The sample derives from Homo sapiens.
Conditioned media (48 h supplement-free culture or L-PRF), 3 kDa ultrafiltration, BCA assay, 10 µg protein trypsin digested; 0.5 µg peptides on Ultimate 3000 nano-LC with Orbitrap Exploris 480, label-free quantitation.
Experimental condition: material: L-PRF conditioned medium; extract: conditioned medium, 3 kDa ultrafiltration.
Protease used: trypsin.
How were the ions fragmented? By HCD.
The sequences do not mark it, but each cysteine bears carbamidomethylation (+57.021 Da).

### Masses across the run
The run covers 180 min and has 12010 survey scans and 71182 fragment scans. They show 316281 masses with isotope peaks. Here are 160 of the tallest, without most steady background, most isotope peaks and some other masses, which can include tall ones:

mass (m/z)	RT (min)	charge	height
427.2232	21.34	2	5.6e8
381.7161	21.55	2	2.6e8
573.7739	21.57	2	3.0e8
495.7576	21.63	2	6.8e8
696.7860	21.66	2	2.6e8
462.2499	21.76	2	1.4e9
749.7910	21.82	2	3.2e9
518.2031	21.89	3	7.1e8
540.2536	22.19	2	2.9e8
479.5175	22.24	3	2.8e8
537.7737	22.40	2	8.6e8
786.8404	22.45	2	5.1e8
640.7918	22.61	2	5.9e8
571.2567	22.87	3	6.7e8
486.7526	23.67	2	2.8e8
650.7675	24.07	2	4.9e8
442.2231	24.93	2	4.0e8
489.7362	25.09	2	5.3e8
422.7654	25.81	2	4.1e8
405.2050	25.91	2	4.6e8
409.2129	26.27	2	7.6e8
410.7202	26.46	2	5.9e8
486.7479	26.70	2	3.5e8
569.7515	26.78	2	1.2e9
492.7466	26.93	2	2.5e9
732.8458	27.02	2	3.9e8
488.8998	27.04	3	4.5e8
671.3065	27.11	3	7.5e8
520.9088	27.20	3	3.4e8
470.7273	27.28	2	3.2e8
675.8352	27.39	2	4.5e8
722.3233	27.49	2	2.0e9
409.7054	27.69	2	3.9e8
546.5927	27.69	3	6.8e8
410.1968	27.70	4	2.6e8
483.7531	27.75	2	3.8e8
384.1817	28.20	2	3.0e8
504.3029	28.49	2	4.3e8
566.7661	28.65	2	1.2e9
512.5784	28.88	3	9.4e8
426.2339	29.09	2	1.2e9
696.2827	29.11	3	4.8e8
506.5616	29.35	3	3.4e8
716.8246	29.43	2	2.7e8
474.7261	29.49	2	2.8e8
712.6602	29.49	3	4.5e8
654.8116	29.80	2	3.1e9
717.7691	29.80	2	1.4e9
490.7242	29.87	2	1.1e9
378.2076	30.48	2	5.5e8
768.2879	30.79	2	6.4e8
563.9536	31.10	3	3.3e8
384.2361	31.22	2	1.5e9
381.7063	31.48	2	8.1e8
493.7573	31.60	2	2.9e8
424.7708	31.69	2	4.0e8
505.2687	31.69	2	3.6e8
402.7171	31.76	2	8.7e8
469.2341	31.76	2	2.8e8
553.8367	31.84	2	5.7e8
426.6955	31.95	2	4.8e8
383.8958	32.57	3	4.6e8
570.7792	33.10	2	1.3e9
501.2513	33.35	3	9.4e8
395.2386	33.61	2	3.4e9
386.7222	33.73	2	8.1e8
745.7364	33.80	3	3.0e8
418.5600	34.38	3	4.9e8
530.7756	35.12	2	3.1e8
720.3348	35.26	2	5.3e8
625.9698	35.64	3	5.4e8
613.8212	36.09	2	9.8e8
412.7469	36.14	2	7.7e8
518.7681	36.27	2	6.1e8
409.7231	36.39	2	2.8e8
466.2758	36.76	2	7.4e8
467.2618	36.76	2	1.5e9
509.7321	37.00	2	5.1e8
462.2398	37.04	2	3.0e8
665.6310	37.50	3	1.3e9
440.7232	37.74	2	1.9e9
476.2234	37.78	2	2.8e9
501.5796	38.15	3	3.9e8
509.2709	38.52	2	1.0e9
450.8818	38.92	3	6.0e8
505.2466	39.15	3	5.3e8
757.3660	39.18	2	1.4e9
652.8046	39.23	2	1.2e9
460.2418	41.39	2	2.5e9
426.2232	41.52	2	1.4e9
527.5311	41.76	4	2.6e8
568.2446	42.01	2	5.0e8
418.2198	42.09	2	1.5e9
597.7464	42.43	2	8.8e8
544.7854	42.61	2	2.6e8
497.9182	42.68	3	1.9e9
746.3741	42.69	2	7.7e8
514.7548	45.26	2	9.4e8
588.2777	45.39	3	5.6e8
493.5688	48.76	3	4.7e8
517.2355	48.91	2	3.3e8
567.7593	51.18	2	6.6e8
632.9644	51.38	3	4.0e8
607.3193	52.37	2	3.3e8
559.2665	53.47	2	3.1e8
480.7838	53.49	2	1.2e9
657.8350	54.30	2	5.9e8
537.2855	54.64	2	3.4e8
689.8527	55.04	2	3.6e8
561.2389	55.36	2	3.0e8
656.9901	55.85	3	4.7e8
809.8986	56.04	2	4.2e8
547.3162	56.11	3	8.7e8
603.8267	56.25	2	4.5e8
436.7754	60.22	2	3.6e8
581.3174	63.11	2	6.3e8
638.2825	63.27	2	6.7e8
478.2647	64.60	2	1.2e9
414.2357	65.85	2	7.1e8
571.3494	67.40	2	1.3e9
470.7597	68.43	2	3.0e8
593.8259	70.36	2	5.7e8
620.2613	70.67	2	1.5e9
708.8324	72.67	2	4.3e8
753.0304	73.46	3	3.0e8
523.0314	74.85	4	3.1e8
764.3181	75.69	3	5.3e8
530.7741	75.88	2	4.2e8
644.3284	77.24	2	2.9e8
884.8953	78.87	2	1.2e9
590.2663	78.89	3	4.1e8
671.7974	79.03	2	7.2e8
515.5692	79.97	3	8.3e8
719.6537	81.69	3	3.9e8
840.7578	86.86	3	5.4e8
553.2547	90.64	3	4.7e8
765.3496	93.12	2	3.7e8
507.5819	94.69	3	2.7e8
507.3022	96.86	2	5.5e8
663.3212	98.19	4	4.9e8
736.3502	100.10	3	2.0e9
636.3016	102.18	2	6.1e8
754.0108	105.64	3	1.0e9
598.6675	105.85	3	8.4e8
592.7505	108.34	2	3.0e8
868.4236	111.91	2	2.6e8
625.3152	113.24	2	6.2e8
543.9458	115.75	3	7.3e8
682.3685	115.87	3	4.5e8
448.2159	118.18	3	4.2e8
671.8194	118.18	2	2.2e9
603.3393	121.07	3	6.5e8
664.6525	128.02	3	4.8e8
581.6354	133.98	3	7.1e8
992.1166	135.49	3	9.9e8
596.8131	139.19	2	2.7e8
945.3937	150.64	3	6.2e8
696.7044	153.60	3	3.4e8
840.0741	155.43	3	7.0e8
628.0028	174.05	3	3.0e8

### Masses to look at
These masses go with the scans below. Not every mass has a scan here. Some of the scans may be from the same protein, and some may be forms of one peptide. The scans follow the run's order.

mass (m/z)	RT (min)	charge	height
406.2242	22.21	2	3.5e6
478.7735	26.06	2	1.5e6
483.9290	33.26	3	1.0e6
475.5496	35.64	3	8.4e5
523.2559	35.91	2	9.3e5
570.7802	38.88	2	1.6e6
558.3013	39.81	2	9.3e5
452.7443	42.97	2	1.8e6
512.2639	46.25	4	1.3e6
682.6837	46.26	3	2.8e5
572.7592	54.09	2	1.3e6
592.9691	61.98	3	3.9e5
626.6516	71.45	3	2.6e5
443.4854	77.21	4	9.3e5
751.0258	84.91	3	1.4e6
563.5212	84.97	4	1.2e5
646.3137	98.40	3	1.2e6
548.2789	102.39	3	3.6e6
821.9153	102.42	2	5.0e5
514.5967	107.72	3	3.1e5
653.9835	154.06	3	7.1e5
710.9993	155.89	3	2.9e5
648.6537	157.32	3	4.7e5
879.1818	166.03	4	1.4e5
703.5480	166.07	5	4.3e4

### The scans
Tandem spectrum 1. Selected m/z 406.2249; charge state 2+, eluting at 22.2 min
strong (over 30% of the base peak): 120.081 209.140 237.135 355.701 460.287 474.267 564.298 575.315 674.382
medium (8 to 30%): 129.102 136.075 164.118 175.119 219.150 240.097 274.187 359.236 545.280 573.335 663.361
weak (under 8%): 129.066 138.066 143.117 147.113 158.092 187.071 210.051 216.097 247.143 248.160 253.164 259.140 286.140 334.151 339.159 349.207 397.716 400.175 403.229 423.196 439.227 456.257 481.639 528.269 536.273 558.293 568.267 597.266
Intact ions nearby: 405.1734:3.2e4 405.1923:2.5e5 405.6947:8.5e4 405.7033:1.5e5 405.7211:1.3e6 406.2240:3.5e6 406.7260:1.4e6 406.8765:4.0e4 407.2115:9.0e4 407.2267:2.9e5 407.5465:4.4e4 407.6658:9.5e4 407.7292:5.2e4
Ranking: no peptide assigned

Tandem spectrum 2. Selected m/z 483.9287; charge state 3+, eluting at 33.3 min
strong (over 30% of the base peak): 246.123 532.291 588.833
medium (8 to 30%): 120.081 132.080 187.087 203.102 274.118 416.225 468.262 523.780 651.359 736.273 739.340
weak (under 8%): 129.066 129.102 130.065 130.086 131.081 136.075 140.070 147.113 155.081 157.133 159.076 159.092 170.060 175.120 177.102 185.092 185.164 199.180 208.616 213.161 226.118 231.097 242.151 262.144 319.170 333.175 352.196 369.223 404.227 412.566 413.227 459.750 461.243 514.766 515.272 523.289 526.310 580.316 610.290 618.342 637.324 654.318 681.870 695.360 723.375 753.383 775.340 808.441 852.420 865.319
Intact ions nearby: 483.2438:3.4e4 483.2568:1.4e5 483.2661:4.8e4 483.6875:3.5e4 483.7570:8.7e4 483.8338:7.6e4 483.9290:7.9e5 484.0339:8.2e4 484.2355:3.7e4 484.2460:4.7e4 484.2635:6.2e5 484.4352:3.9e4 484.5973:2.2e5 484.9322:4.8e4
Ranking:
1. SWLQQRPGQPPR [99%]
Source protein: Probable non-functional immunoglobulin kappa variable 2D-24 (IGKV2D-24, A0A075B6R9) (or a close relative)
Peak identities:
155.081 int. PG
159.092 W immonium
175.120 y1
226.118 int. QP
242.151 int. LQ
246.123 a2
274.118 b2
352.196 y3-NH3
369.223 y3
404.227 y7(2+)
413.227 int. QQR
459.750 y8-NH3(2+)
468.262 y8(2+)
523.780 y9-NH3(2+)
526.310 int. LQQR
532.291 y9(2+)
580.316 y10-NH3(2+)
588.833 y10(2+)
651.359 y6
681.870 y11(2+)

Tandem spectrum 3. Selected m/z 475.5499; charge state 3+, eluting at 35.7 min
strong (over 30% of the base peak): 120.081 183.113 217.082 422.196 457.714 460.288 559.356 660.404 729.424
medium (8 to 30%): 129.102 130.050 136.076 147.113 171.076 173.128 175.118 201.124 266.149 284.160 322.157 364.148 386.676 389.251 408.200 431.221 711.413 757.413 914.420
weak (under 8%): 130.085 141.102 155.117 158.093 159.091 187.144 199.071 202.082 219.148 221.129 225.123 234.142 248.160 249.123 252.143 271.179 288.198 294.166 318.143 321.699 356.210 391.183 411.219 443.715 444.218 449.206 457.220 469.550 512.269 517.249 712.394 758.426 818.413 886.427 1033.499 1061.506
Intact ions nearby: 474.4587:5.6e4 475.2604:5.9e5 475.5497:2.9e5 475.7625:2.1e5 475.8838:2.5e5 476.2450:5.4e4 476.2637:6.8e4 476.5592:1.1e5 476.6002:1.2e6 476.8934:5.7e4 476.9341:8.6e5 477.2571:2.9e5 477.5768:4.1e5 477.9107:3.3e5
Ranking: no confident match

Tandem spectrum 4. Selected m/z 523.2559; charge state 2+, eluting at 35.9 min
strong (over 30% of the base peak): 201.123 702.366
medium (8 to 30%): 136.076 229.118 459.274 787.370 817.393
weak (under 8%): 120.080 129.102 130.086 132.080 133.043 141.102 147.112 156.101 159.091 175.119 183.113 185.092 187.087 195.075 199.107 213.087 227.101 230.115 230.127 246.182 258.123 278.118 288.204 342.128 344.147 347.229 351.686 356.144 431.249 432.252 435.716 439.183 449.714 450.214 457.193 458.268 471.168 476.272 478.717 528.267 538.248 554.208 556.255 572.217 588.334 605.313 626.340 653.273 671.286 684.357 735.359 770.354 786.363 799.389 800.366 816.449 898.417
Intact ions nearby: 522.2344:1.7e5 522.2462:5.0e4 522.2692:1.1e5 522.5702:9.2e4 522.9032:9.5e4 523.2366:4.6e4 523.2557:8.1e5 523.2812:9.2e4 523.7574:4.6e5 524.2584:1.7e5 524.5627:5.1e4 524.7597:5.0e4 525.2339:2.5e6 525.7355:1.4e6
Ranking:
1. DIDPEETVK [99%]
Source protein: UV excision repair protein RAD23 homolog B (RAD23B, P54727)
Peak identities:
129.102 y1-H2O
130.086 y1-NH3
147.112 y1
185.092 int. DP-CO
199.107 int. PE-CO
201.123 a2
213.087 int. DP
227.101 int. PE
229.118 b2
230.127 y4-NH3(2+)
246.182 y2
342.128 int. DPE
344.147 b3
347.229 y3
351.686 y6(2+)
356.144 int. PEE
457.193 int. PEET
476.272 y4
605.313 y5
684.357 y6-H2O
702.366 y6
799.389 y7-H2O
800.366 y7-NH3
817.393 y7

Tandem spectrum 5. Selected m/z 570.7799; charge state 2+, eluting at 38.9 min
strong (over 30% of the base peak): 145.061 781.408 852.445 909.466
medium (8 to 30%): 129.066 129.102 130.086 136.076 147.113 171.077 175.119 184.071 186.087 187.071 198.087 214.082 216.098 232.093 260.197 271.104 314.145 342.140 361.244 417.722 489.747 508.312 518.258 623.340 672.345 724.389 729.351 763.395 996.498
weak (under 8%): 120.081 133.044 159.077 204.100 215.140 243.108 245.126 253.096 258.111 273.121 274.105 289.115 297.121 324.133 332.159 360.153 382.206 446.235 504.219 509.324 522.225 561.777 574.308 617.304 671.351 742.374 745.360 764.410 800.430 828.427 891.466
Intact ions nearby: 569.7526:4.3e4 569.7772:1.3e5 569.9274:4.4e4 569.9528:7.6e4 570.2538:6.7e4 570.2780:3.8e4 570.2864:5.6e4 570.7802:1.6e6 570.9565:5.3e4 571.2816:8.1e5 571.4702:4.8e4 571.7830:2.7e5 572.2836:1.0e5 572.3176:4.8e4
Ranking:
1. SGSGAGTDFTLK [99%]
Source protein: Probable non-functional immunoglobulin kappa variable 2D-24 (IGKV2D-24, A0A075B6R9) (or a close relative)
Peak identities:
120.081 F immonium
129.066 int. GA
129.102 y1-H2O
130.086 y1-NH3
145.061 b2
147.113 y1
159.077 int. GT
186.087 int. GAG
198.087 int. SGA-H2O
204.100 a3
214.082 b3-H2O
215.140 int. TL
216.098 int. SGA
232.093 b3
260.197 y2
271.104 b4-H2O
273.121 int. GSGA
274.105 int. GTD
289.115 b4
342.140 b5-H2O
360.153 b5
361.244 y3
382.206 y7-H2O(2+)
417.722 y8-H2O(2+)
446.235 y9-H2O(2+)
489.747 y10-H2O(2+)
508.312 y4
518.258 y11-H2O(2+)
561.777 p-H2O(2+)
623.340 y5
724.389 y6
763.395 y7-H2O
781.408 y7
852.445 y8
909.466 y9
996.498 y10

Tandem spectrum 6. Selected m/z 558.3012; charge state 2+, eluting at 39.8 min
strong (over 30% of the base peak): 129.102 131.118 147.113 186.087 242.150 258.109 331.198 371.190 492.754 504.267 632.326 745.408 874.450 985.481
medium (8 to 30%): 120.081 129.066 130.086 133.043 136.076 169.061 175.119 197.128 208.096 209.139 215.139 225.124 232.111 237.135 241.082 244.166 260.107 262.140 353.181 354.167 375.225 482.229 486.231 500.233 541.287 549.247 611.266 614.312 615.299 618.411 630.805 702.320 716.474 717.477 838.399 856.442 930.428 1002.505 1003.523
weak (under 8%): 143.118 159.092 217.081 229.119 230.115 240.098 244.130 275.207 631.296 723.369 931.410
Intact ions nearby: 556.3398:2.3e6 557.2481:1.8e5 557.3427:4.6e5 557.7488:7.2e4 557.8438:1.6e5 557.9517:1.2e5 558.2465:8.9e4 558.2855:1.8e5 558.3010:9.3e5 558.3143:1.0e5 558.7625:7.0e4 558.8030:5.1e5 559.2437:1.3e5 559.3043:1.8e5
Ranking:
1. IQEIQELDK [99%]
Source protein: Rho GDP-dissociation inhibitor 1 (ARHGDIA, P52565)
Peak identities:
129.102 y1-H2O
130.086 y1-NH3
147.113 y1
225.124 b2-NH3
229.119 int. LD
230.115 int. QE-CO
240.098 int. QE-H2O
242.150 b2
244.130 y2-H2O
258.109 int. QE
262.140 y2
353.181 b3-H2O
354.167 b3-NH3
371.190 b3
375.225 y3
492.754 y8-H2O(2+)
500.233 int. EIQE
504.267 y4
614.312 y5-H2O
615.299 y5-NH3
632.326 y5
723.369 b6-H2O
745.408 y6
856.442 y7-H2O
874.450 y7
985.481 y8-NH3
1002.505 y8

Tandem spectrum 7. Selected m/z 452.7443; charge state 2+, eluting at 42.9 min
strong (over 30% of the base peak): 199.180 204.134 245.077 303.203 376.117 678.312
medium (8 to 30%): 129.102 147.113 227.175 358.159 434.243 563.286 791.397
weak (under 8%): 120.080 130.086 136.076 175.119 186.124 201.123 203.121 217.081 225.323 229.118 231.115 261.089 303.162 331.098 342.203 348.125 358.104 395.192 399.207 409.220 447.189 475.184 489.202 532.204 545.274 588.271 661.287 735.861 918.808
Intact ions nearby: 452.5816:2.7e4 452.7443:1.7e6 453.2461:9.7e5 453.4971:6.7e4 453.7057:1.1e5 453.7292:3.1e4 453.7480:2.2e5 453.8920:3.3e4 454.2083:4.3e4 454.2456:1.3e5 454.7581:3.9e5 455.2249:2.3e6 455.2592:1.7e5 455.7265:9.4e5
Ranking:
1. LIDEMVGK [99%]
Source protein: Protein XRP2 (RP2, O75695)
Peak identities:
129.102 y1-H2O
130.086 y1-NH3
147.113 y1
186.124 y2-H2O
199.180 a2
201.123 int. ID-CO
203.121 int. MV-CO
204.134 y2
217.081 int. DE-CO
227.175 b2
229.118 int. ID
231.115 int. MV
245.077 int. DE
261.089 int. EM
303.203 y3
342.203 b3
358.104 int. DEM-H2O
358.159 int. IDE
376.117 int. DEM
434.243 y4
475.184 int. DEMV
489.202 int. IDEM
545.274 y5-H2O
563.286 y5
661.287 y6-NH3
678.312 y6
791.397 y7

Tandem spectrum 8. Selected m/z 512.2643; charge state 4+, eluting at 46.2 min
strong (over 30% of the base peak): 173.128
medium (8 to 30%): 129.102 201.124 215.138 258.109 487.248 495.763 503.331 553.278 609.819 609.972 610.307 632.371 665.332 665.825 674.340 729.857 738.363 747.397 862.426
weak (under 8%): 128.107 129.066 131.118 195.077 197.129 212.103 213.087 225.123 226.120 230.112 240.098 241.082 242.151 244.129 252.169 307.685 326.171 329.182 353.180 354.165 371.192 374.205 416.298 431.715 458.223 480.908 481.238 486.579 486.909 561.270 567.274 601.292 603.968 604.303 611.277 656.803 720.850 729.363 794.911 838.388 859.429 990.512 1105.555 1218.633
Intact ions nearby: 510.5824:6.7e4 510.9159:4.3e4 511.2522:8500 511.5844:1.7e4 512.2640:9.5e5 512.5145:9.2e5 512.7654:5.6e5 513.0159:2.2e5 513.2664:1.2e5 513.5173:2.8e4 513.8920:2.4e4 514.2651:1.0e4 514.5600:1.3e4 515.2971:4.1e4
Ranking:
1. SIQEIQELDKDDESLRK [99%]
Source protein: Rho GDP-dissociation inhibitor 1 (ARHGDIA, P52565)
Peak identities:
129.102 y1-H2O
173.128 a2
201.124 b2
230.112 int. QE-CO
240.098 int. QE-H2O
242.151 int. IQ
244.129 int. DK
252.169 y4(2+)
258.109 int. QE
307.685 y5-H2O(2+)
329.182 b3
353.180 int. IQE-H2O
371.192 int. IQE
374.205 y6(2+)
416.298 y3
431.715 y7(2+)
458.223 b4
487.248 y8-NH3(2+)
495.763 y8(2+)
503.331 y4
553.278 y9(2+)
609.819 y10(2+)
632.371 y5
665.332 y11-H2O(2+)
665.825 y11-NH3(2+)
674.340 y11(2+)
729.363 y12-H2O(2+)
729.857 y12-NH3(2+)
738.363 y12(2+)
747.397 y6
794.911 y13(2+)
859.429 y14(2+)
862.426 y7
990.512 y8
1105.555 y9
1218.633 y10

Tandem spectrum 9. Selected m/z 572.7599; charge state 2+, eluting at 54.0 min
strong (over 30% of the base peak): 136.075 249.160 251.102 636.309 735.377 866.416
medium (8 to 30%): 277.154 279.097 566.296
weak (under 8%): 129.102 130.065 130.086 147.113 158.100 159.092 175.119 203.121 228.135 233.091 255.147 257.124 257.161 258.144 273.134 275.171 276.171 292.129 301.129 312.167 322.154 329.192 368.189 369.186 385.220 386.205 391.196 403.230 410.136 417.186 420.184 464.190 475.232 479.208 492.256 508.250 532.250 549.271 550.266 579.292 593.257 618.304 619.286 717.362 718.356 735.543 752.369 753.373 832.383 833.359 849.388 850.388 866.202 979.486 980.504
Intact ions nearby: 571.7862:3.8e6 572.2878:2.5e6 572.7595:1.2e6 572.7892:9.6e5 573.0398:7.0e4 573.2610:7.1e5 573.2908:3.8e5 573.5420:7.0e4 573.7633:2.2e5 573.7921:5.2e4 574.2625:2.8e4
Ranking:
1. DYMVGSYGPR [99%]
Source protein: Rho GDP-dissociation inhibitor 1 (ARHGDIA, P52565)
Peak identities:
136.075 Y immonium
175.119 y1
251.102 a2
255.147 y2-NH3
279.097 b2
312.167 y3-NH3
329.192 y3
368.189 y7(2+)
410.136 b3
475.232 y4-NH3
492.256 y4
579.292 y5
618.304 y6-H2O
619.286 y6-NH3
636.309 y6
717.362 y7-H2O
718.356 y7-NH3
735.377 y7
849.388 y8-NH3
866.416 y8

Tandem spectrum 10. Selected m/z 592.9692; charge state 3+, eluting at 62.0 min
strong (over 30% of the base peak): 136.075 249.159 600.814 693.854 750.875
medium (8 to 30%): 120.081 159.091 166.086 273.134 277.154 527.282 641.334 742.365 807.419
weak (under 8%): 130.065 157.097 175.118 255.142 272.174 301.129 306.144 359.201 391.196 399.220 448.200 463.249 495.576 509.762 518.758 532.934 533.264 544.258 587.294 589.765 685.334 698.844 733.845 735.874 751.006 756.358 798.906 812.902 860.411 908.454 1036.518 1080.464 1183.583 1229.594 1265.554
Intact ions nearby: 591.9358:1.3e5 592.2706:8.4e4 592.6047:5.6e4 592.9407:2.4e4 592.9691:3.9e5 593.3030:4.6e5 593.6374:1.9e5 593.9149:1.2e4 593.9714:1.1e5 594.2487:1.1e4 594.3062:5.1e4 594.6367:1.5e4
Ranking:
1. YLNWFQQRPGQSPR [99%]
Source protein: Immunoglobulin kappa variable 2D-30 (IGKV2D-30, A0A075B6S6) (or a close relative)
Peak identities:
120.081 F immonium
136.075 Y immonium
159.091 W immonium
175.118 y1
249.159 a2
255.142 y2-NH3
272.174 y2
273.134 int. NW-CO
277.154 b2
301.129 int. NW
359.201 y3
391.196 b3
399.220 y7(2+)
448.200 int. NWF
463.249 y8(2+)
518.758 y9-NH3(2+)
527.282 y9(2+)
587.294 p-NH3(3+)
600.814 y10(2+)
641.334 y6
685.334 y11-NH3(2+)
693.854 y11(2+)
742.365 y12-NH3(2+)
750.875 y12(2+)
798.906 y13-NH3(2+)
807.419 y13(2+)
908.454 y8-NH3
1036.518 y9-NH3
1183.583 y10-NH3

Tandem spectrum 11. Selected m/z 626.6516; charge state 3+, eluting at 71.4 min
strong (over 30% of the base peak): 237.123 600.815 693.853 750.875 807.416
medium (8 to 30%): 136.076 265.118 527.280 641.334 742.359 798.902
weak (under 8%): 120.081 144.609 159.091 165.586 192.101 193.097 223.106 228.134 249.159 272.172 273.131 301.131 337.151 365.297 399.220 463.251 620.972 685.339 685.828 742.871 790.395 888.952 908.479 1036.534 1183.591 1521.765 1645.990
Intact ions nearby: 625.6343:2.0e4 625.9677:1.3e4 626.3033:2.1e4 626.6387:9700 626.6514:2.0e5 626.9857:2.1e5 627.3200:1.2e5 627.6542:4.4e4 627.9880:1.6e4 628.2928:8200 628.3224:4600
Relative to scan 10, this peptide measures about 101.05 Da heavier. Recurring here: scan 10's y6, y7(2+), y8(2+), y9(2+), y10(2+), y11(2+), y12(2+) and y13(2+).
Ranking:
1. TYLNWFQQRPGQSPR [99%]
Source protein: Immunoglobulin kappa variable 2D-30 (IGKV2D-30, A0A075B6S6) (or a close relative)
Peak identities:
120.081 F immonium
136.076 Y immonium
159.091 W immonium
228.134 int. LN
237.123 a2
265.118 b2
272.172 y2
301.131 int. NW
399.220 y7(2+)
463.251 y8(2+)
527.280 y9(2+)
600.815 y10(2+)
620.972 p-NH3(3+)
641.334 y6
685.339 y11-NH3(2+)
693.853 y11(2+)
742.359 y12-NH3(2+)
750.875 y12(2+)
798.902 y13-NH3(2+)
807.416 y13(2+)
888.952 y14(2+)
1036.534 y9-NH3
1183.591 y10-NH3

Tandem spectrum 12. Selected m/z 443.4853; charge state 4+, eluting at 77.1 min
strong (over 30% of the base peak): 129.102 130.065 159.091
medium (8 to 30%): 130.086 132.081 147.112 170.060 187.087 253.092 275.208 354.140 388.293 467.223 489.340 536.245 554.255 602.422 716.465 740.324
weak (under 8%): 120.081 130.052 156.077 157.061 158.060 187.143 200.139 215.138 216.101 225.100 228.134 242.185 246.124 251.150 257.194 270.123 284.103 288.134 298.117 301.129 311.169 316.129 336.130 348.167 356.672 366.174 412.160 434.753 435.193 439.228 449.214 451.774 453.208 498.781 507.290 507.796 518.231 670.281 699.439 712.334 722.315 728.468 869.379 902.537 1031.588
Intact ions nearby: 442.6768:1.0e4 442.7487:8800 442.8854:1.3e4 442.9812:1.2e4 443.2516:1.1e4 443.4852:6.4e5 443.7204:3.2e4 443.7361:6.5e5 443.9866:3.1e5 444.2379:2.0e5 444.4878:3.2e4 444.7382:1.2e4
Ranking:
1. TDHLSWEWNLTIKK [99%]
Source protein: Rho GDP-dissociation inhibitor 1 (ARHGDIA, P52565)
Peak identities:
129.102 y1-H2O
130.086 y1-NH3
147.112 y1
159.091 W immonium
187.143 int. LT-CO
200.139 int. NL-CO
215.138 int. LT
228.134 int. NL
242.185 int. IK
251.150 int. HL
253.092 int. DH
257.194 y2-H2O
275.208 y2
288.134 int. WE-CO
298.117 int. WE-H2O
301.129 int. WN
316.129 int. WE
336.130 b3-H2O
354.140 b3
366.174 int. DHL
388.293 y3
435.193 b7(2+)
439.228 p-NH3(4+)
449.214 b4-H2O
451.774 y7(2+)
453.208 int. DHLS
467.223 b4
489.340 y4
507.290 y8-H2O(2+)
507.796 y8-H2O(2+) 13C
536.245 b5-H2O
554.255 b5
602.422 y5
699.439 y6-NH3
716.465 y6
722.315 b6-H2O
869.379 b7
902.537 y7
1031.588 y8

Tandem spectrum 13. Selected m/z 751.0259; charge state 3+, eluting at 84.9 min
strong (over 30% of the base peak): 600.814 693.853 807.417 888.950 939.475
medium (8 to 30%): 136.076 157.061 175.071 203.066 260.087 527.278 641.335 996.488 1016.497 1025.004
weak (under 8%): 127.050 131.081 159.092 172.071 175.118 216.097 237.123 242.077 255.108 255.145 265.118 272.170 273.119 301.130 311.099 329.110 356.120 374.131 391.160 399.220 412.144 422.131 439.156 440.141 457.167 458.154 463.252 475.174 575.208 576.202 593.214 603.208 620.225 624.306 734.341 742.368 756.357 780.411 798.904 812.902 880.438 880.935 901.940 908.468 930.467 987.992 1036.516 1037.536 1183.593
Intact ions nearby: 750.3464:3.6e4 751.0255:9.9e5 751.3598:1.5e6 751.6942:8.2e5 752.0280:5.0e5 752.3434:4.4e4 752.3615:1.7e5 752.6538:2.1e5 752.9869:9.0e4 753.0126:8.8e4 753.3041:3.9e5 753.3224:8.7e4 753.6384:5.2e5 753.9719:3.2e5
Compared with scan 11, this peptide measures about 373.12 Da heavier. The peaks in common include that scan's y6, y7(2+), y8(2+), y9(2+), y10(2+), y11(2+), y13(2+) and y14(2+).
Ranking:
1. SDGNTYLNWFQQRPGQSPR [99%]
Source protein: Immunoglobulin kappa variable 2D-30 (IGKV2D-30, A0A075B6S6) (or a close relative)
Peak identities:
136.076 Y immonium
159.092 W immonium
172.071 int. GN
175.071 a2
175.118 y1
203.066 b2
216.097 int. NT
237.123 int. TY-CO
242.077 b3-H2O
255.108 int. GNT-H2O
255.145 y2-NH3
260.087 b3
265.118 int. TY
272.170 y2
273.119 int. GNT
301.130 int. NW
356.120 b4-H2O
374.131 b4
399.220 y7(2+)
457.167 b5-H2O
458.154 b5-NH3
463.252 y8(2+)
475.174 b5
527.278 y9(2+)
600.814 y10(2+)
620.225 b6-H2O
624.306 y6-NH3
641.335 y6
693.853 y11(2+)
742.368 y12-NH3(2+)
780.411 y7-NH3
798.904 y13-NH3(2+)
807.417 y13(2+)
880.438 y14-NH3(2+)
880.935 y14-NH3(2+) 13C
888.950 y14(2+)
908.468 y8-NH3
930.467 y15-H2O(2+)
939.475 y15(2+)
987.992 y16-NH3(2+)
996.488 y16(2+)
1016.497 y17-NH3(2+)
1025.004 y17(2+)
1036.516 y9-NH3
1183.593 y10-NH3

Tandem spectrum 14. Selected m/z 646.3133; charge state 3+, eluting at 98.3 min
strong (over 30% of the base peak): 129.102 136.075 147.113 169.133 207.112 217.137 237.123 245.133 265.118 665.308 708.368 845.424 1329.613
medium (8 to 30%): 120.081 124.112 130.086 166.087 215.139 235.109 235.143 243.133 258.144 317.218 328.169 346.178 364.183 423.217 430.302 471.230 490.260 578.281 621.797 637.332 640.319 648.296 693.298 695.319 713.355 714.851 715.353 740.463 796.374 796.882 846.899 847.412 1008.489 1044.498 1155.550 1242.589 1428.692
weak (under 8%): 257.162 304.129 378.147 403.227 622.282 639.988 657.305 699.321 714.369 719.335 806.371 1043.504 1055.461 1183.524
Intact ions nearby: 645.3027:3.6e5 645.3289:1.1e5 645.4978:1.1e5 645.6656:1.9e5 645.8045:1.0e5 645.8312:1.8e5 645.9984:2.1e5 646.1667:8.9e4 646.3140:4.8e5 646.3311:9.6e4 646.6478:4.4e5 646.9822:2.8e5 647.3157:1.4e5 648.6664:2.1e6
Ranking: unidentified

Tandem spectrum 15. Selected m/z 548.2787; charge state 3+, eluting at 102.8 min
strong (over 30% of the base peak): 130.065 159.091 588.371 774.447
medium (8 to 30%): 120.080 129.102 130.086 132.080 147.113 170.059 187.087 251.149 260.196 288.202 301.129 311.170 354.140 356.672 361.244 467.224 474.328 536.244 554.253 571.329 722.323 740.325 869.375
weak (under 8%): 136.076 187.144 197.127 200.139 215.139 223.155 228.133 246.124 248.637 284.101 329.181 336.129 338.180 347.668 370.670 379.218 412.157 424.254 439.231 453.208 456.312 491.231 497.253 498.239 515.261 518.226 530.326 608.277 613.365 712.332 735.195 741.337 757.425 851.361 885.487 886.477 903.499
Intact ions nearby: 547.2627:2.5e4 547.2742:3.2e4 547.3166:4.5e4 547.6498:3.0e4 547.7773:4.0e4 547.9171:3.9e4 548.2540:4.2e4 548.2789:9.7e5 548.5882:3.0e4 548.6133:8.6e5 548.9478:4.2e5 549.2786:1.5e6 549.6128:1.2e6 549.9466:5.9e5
Against scan 12, this peptide measures about 128.10 Da lighter. Shared peaks include that scan's b3, b4, b5, b7 and y1. Shifted by that mass: scan 12's y3 to 260.196 (y2 here), y4 to 361.244 (y3 here), y5 to 474.328 (y4 here), y6 to 588.371 (y5 here), y7 to 774.447 (y6 here).
Ranking:
1. TDHLSWEWNLTIK [99%]
Source protein: Rho GDP-dissociation inhibitor 1 (ARHGDIA, P52565)
Peak identities:
129.102 y1-H2O
130.086 y1-NH3
147.113 y1
159.091 W immonium
187.144 int. LT-CO
197.127 int. LT-H2O
200.139 int. NL-CO
215.139 int. LT
223.155 int. HL-CO
228.133 int. NL
251.149 int. HL
260.196 y2
301.129 int. WN
311.170 int. NLT-H2O
329.181 int. NLT
336.129 b3-H2O
338.180 int. HLS
354.140 b3
361.244 y3
370.670 b6(2+)
379.218 y6-NH3(2+)
439.231 a4
453.208 int. DHLS
456.312 y4-H2O
467.224 b4
474.328 y4
515.261 int. WNLT
536.244 b5-H2O
554.253 b5
588.371 y5
722.323 b6-H2O
757.425 y6-NH3
774.447 y6
851.361 b7-H2O
869.375 b7
885.487 y7-H2O
903.499 y7

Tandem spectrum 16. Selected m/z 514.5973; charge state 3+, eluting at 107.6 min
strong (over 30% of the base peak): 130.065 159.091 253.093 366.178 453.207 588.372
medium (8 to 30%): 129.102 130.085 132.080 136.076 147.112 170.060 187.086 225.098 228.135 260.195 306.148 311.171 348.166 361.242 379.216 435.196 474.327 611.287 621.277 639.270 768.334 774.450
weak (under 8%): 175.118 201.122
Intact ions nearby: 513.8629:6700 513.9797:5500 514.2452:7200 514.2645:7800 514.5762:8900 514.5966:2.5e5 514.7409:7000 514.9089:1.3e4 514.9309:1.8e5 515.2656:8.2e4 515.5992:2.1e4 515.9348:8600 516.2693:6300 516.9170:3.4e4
Relative to scan 15, this peptide measures about 101.04 Da lighter. The peaks in common include scan 15's y1, y2, y3, y4, y5 and y6. Shifted by that mass: scan 15's b3 to 253.093 (b2 here), b4 to 366.178 (b3 here), b5 to 453.207 (b4 here), b7 to 768.334 (b6 here).
Ranking:
1. DHLSWEWNLTIK [99%]
Source protein: Rho GDP-dissociation inhibitor 1 (ARHGDIA, P52565)
Peak identities:
129.102 y1-H2O
130.085 y1-NH3
147.112 y1
159.091 W immonium
201.122 int. LS
225.098 a2
228.135 int. NL
253.093 b2
260.195 y2
348.166 b3-H2O
361.242 y3
366.178 b3
379.216 y6-NH3(2+)
435.196 b4-H2O
453.207 b4
474.327 y4
588.372 y5
621.277 b5-H2O
768.334 b6
774.450 y6

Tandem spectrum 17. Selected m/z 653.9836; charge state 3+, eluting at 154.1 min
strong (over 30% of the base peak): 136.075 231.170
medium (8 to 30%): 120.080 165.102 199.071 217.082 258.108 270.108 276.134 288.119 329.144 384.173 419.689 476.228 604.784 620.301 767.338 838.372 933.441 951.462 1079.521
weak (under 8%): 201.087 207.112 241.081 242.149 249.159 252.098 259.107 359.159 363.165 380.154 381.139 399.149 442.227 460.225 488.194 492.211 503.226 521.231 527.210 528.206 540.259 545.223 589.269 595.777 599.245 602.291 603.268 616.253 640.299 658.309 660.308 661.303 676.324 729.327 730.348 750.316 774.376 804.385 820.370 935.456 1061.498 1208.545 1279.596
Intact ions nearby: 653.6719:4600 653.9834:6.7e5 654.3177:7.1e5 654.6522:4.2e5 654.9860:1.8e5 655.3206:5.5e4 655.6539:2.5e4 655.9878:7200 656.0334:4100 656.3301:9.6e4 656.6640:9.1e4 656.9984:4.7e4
Ranking:
1. FQSSAVM[Oxidation]ALQEASEAYLV [99%]
Source protein: Histone H3.2 (H3C15, Q71DI3)
Peak identities:
120.080 F immonium
136.075 Y immonium
199.071 int. SE-H2O
201.087 int. EA
217.082 int. SE
231.170 y2
242.149 int. LQ
258.108 int. QE
259.107 b2-NH3
270.108 int. EAS-H2O
276.134 b2
288.119 int. EAS
329.144 int. QEA
363.165 b3
442.227 int. ALQE
460.225 int. M[Oxidation]ALQ
503.226 b5-H2O
521.231 b5
602.291 b6-H2O
603.268 b6-NH3
620.301 b6
750.316 b7-NH3
767.338 b7
774.376 b8-CH4SO
820.370 b8-H2O
838.372 b8
933.441 b9-H2O
951.462 b9
1061.498 b10-H2O
1079.521 b10
1208.545 b11
1279.596 b12

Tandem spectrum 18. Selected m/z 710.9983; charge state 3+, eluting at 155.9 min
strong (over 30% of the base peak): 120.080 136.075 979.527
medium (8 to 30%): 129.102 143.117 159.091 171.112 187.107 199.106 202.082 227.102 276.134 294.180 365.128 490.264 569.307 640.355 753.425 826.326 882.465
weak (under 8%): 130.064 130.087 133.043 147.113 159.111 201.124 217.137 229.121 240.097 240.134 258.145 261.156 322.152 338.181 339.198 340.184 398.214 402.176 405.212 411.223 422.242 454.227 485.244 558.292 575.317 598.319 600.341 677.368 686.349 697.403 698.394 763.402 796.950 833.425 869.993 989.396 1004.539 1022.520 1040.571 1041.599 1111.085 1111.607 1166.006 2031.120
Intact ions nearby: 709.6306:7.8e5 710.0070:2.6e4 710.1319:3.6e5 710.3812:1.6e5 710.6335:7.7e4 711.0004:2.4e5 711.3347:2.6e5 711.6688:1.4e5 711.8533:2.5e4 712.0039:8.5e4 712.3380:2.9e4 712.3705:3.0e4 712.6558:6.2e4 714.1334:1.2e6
Ranking:
1. FGCFQWYYPELAFQFK [99%]
Source protein: Protein XRP2 (RP2, O75695)
Peak identities:
120.080 F immonium
129.102 y1-H2O
130.087 y1-NH3
133.043 C(cam) immonium
136.075 Y immonium
147.113 y1
159.091 W immonium
199.106 int. PE-CO
227.102 int. PE
276.134 int. FQ
294.180 y2
340.184 int. PEL
365.128 b3
405.212 y3-NH3
411.223 int. PELA
422.242 y3
490.264 y8(2+)
558.292 int. PELAF
569.307 y4
640.355 y5
686.349 int. PELAFQ
753.425 y6
826.326 b6
882.465 y7
979.527 y8
989.396 b7

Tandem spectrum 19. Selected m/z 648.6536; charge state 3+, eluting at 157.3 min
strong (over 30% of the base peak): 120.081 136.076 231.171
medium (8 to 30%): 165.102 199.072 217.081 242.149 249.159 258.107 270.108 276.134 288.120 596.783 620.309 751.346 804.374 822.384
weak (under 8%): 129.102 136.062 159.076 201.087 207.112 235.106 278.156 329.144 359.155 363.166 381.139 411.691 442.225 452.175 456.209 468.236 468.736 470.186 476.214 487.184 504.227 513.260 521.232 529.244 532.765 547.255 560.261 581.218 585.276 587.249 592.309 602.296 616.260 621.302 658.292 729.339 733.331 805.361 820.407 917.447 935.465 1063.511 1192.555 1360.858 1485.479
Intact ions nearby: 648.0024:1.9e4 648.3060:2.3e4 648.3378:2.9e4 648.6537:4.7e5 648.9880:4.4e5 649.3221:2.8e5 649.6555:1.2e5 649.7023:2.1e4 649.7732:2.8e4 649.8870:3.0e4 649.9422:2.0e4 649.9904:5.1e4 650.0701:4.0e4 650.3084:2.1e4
Against scan 17, this peptide measures about 15.99 Da lighter. The peaks in common include scan 17's b2, b3, b5, b6 and y2. Moved by the same mass: scan 17's b7 to 751.346, b8 to 822.384, b9 to 935.465, b10 to 1063.511, b11 to 1192.555.
Ranking:
1. FQSSAVMALQEASEAYLV [99%]
Source protein: Histone H3.2 (H3C15, Q71DI3)
Peak identities:
120.081 F immonium
136.076 Y immonium
159.076 int. SA
199.072 int. SE-H2O
201.087 int. EA
207.112 int. AY-CO
217.081 int. SE
231.171 y2
235.106 int. AY
242.149 int. LQ
258.107 int. QE
270.108 int. EAS-H2O
276.134 b2
288.120 int. EAS
329.144 int. QEA
359.155 int. ASEA
363.166 b3
521.232 b5
592.309 a6
602.296 b6-H2O
620.309 b6
733.331 b7-H2O
751.346 b7
804.374 b8-H2O
805.361 b8-NH3
822.384 b8
917.447 b9-H2O
935.465 b9
1063.511 b10
1192.555 b11

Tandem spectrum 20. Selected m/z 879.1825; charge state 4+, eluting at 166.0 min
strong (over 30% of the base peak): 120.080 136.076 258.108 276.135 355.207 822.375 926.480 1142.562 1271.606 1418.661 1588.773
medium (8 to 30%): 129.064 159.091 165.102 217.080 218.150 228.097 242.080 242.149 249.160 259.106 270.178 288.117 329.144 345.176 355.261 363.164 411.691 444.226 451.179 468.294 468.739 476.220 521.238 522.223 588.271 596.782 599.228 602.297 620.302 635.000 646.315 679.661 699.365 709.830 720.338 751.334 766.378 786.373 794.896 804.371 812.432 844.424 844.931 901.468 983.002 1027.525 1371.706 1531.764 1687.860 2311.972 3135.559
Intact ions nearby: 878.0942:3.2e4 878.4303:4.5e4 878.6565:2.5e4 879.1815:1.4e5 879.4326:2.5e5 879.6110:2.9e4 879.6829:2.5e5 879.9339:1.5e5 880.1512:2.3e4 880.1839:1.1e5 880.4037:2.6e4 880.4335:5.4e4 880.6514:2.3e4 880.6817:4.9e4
Against scan 19, this peptide measures about 1569.76 Da heavier. Shared peaks include that scan's b2, b3, b5, b6, b7 and b8.
Ranking:
1. FQSSAVMALQEASEAYLVGLFEDTNLCAIHAK [99%]
Source protein: Histone H3.2 (H3C15, Q71DI3)
Peak identities:
120.080 F immonium
136.076 Y immonium
217.080 int. SE
218.150 y2
242.149 int. LQ
258.108 int. QE
259.106 b2-NH3
270.178 int. LVG
276.135 b2
288.117 int. EAS
329.144 int. QEA
345.176 int. SSAV
355.207 y3
363.164 b3
444.226 int. MALQ
451.179 int. SEAY
468.294 y4
521.238 b5
602.297 b6-H2O
620.302 b6
699.365 y6
709.830 y12(2+)
751.334 b7
766.378 y13(2+)
786.373 y14-NH3(2+)
794.896 y14(2+)
804.371 b8-H2O
812.432 y7
822.375 b8
844.424 y15(2+)
844.931 y15(2+) 13C
926.480 y8
1027.525 y9
1142.562 y10
1271.606 y11
1418.661 y12
1531.764 y13
1588.773 y14
1687.860 y15

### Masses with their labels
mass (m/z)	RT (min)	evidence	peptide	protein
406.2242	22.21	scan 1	not assigned	-
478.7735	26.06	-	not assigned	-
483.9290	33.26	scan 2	SWLQQRPGQPPR	IGKV2D-24 (or a close relative)
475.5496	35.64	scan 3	not assigned	-
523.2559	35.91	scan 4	DIDPEETVK	RAD23B
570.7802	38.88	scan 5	SGSGAGTDFTLK	IGKV2D-24 (or a close relative)
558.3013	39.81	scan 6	IQEIQELDK	ARHGDIA
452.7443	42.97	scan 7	LIDEMVGK	RP2
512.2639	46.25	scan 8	SIQEIQELDKDDESLRK	ARHGDIA
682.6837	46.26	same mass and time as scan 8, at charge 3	SIQEIQELDKDDESLRK	ARHGDIA
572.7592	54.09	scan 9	DYMVGSYGPR	ARHGDIA
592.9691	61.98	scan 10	YLNWFQQRPGQSPR	IGKV2D-30 (or a close relative)
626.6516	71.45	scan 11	TYLNWFQQRPGQSPR	IGKV2D-30 (or a close relative)
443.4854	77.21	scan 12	TDHLSWEWNLTIKK	ARHGDIA
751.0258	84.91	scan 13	SDGNTYLNWFQQRPGQSPR	IGKV2D-30 (or a close relative)
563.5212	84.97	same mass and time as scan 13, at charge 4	SDGNTYLNWFQQRPGQSPR	IGKV2D-30 (or a close relative)
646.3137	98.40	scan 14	not assigned	-
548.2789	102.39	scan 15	TDHLSWEWNLTIK	ARHGDIA
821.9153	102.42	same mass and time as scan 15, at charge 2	TDHLSWEWNLTIK	ARHGDIA
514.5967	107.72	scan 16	DHLSWEWNLTIK	ARHGDIA
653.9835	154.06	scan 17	FQSSAVM[Oxidation]ALQEASEAYLV	H3C15
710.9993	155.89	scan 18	FGCFQWYYPELAFQFK	RP2
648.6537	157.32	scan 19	FQSSAVMALQEASEAYLV	H3C15
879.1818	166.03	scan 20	FQSSAVMALQEASEAYLVGLFEDTNLCAIHAK	H3C15
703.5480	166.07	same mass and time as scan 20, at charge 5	FQSSAVMALQEASEAYLVGLFEDTNLCAIHAK	H3C15

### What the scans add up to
- Scans 2 and 5: 2 peptides of Probable non-functional immunoglobulin kappa variable 2D-24 (IGKV2D-24, A0A075B6R9). These scans cover residues 59-70 and 88-99 of its 120 residues. Each could also come from a close relative.
- Scans 6, 8, 9, 12, 15 and 16: 6 peptides of Rho GDP-dissociation inhibitor 1 (ARHGDIA, P52565). These scans cover residues 34-50, 143-152 and 187-200 of its 204 residues.
- Scans 7 and 18: 2 peptides of Protein XRP2 (RP2, O75695). These scans cover residues 145-160 and 253-260 of its 350 residues.
- Scans 10, 11 and 13: 3 peptides of Immunoglobulin kappa variable 2D-30 (IGKV2D-30, A0A075B6S6). These scans cover residues 52-70 of its 120 residues. Each could also come from a close relative.
- Scans 17, 19 and 20: 2 peptides of Histone H3.2 (H3C15, Q71DI3). These scans cover residues 85-116 of its 136 residues.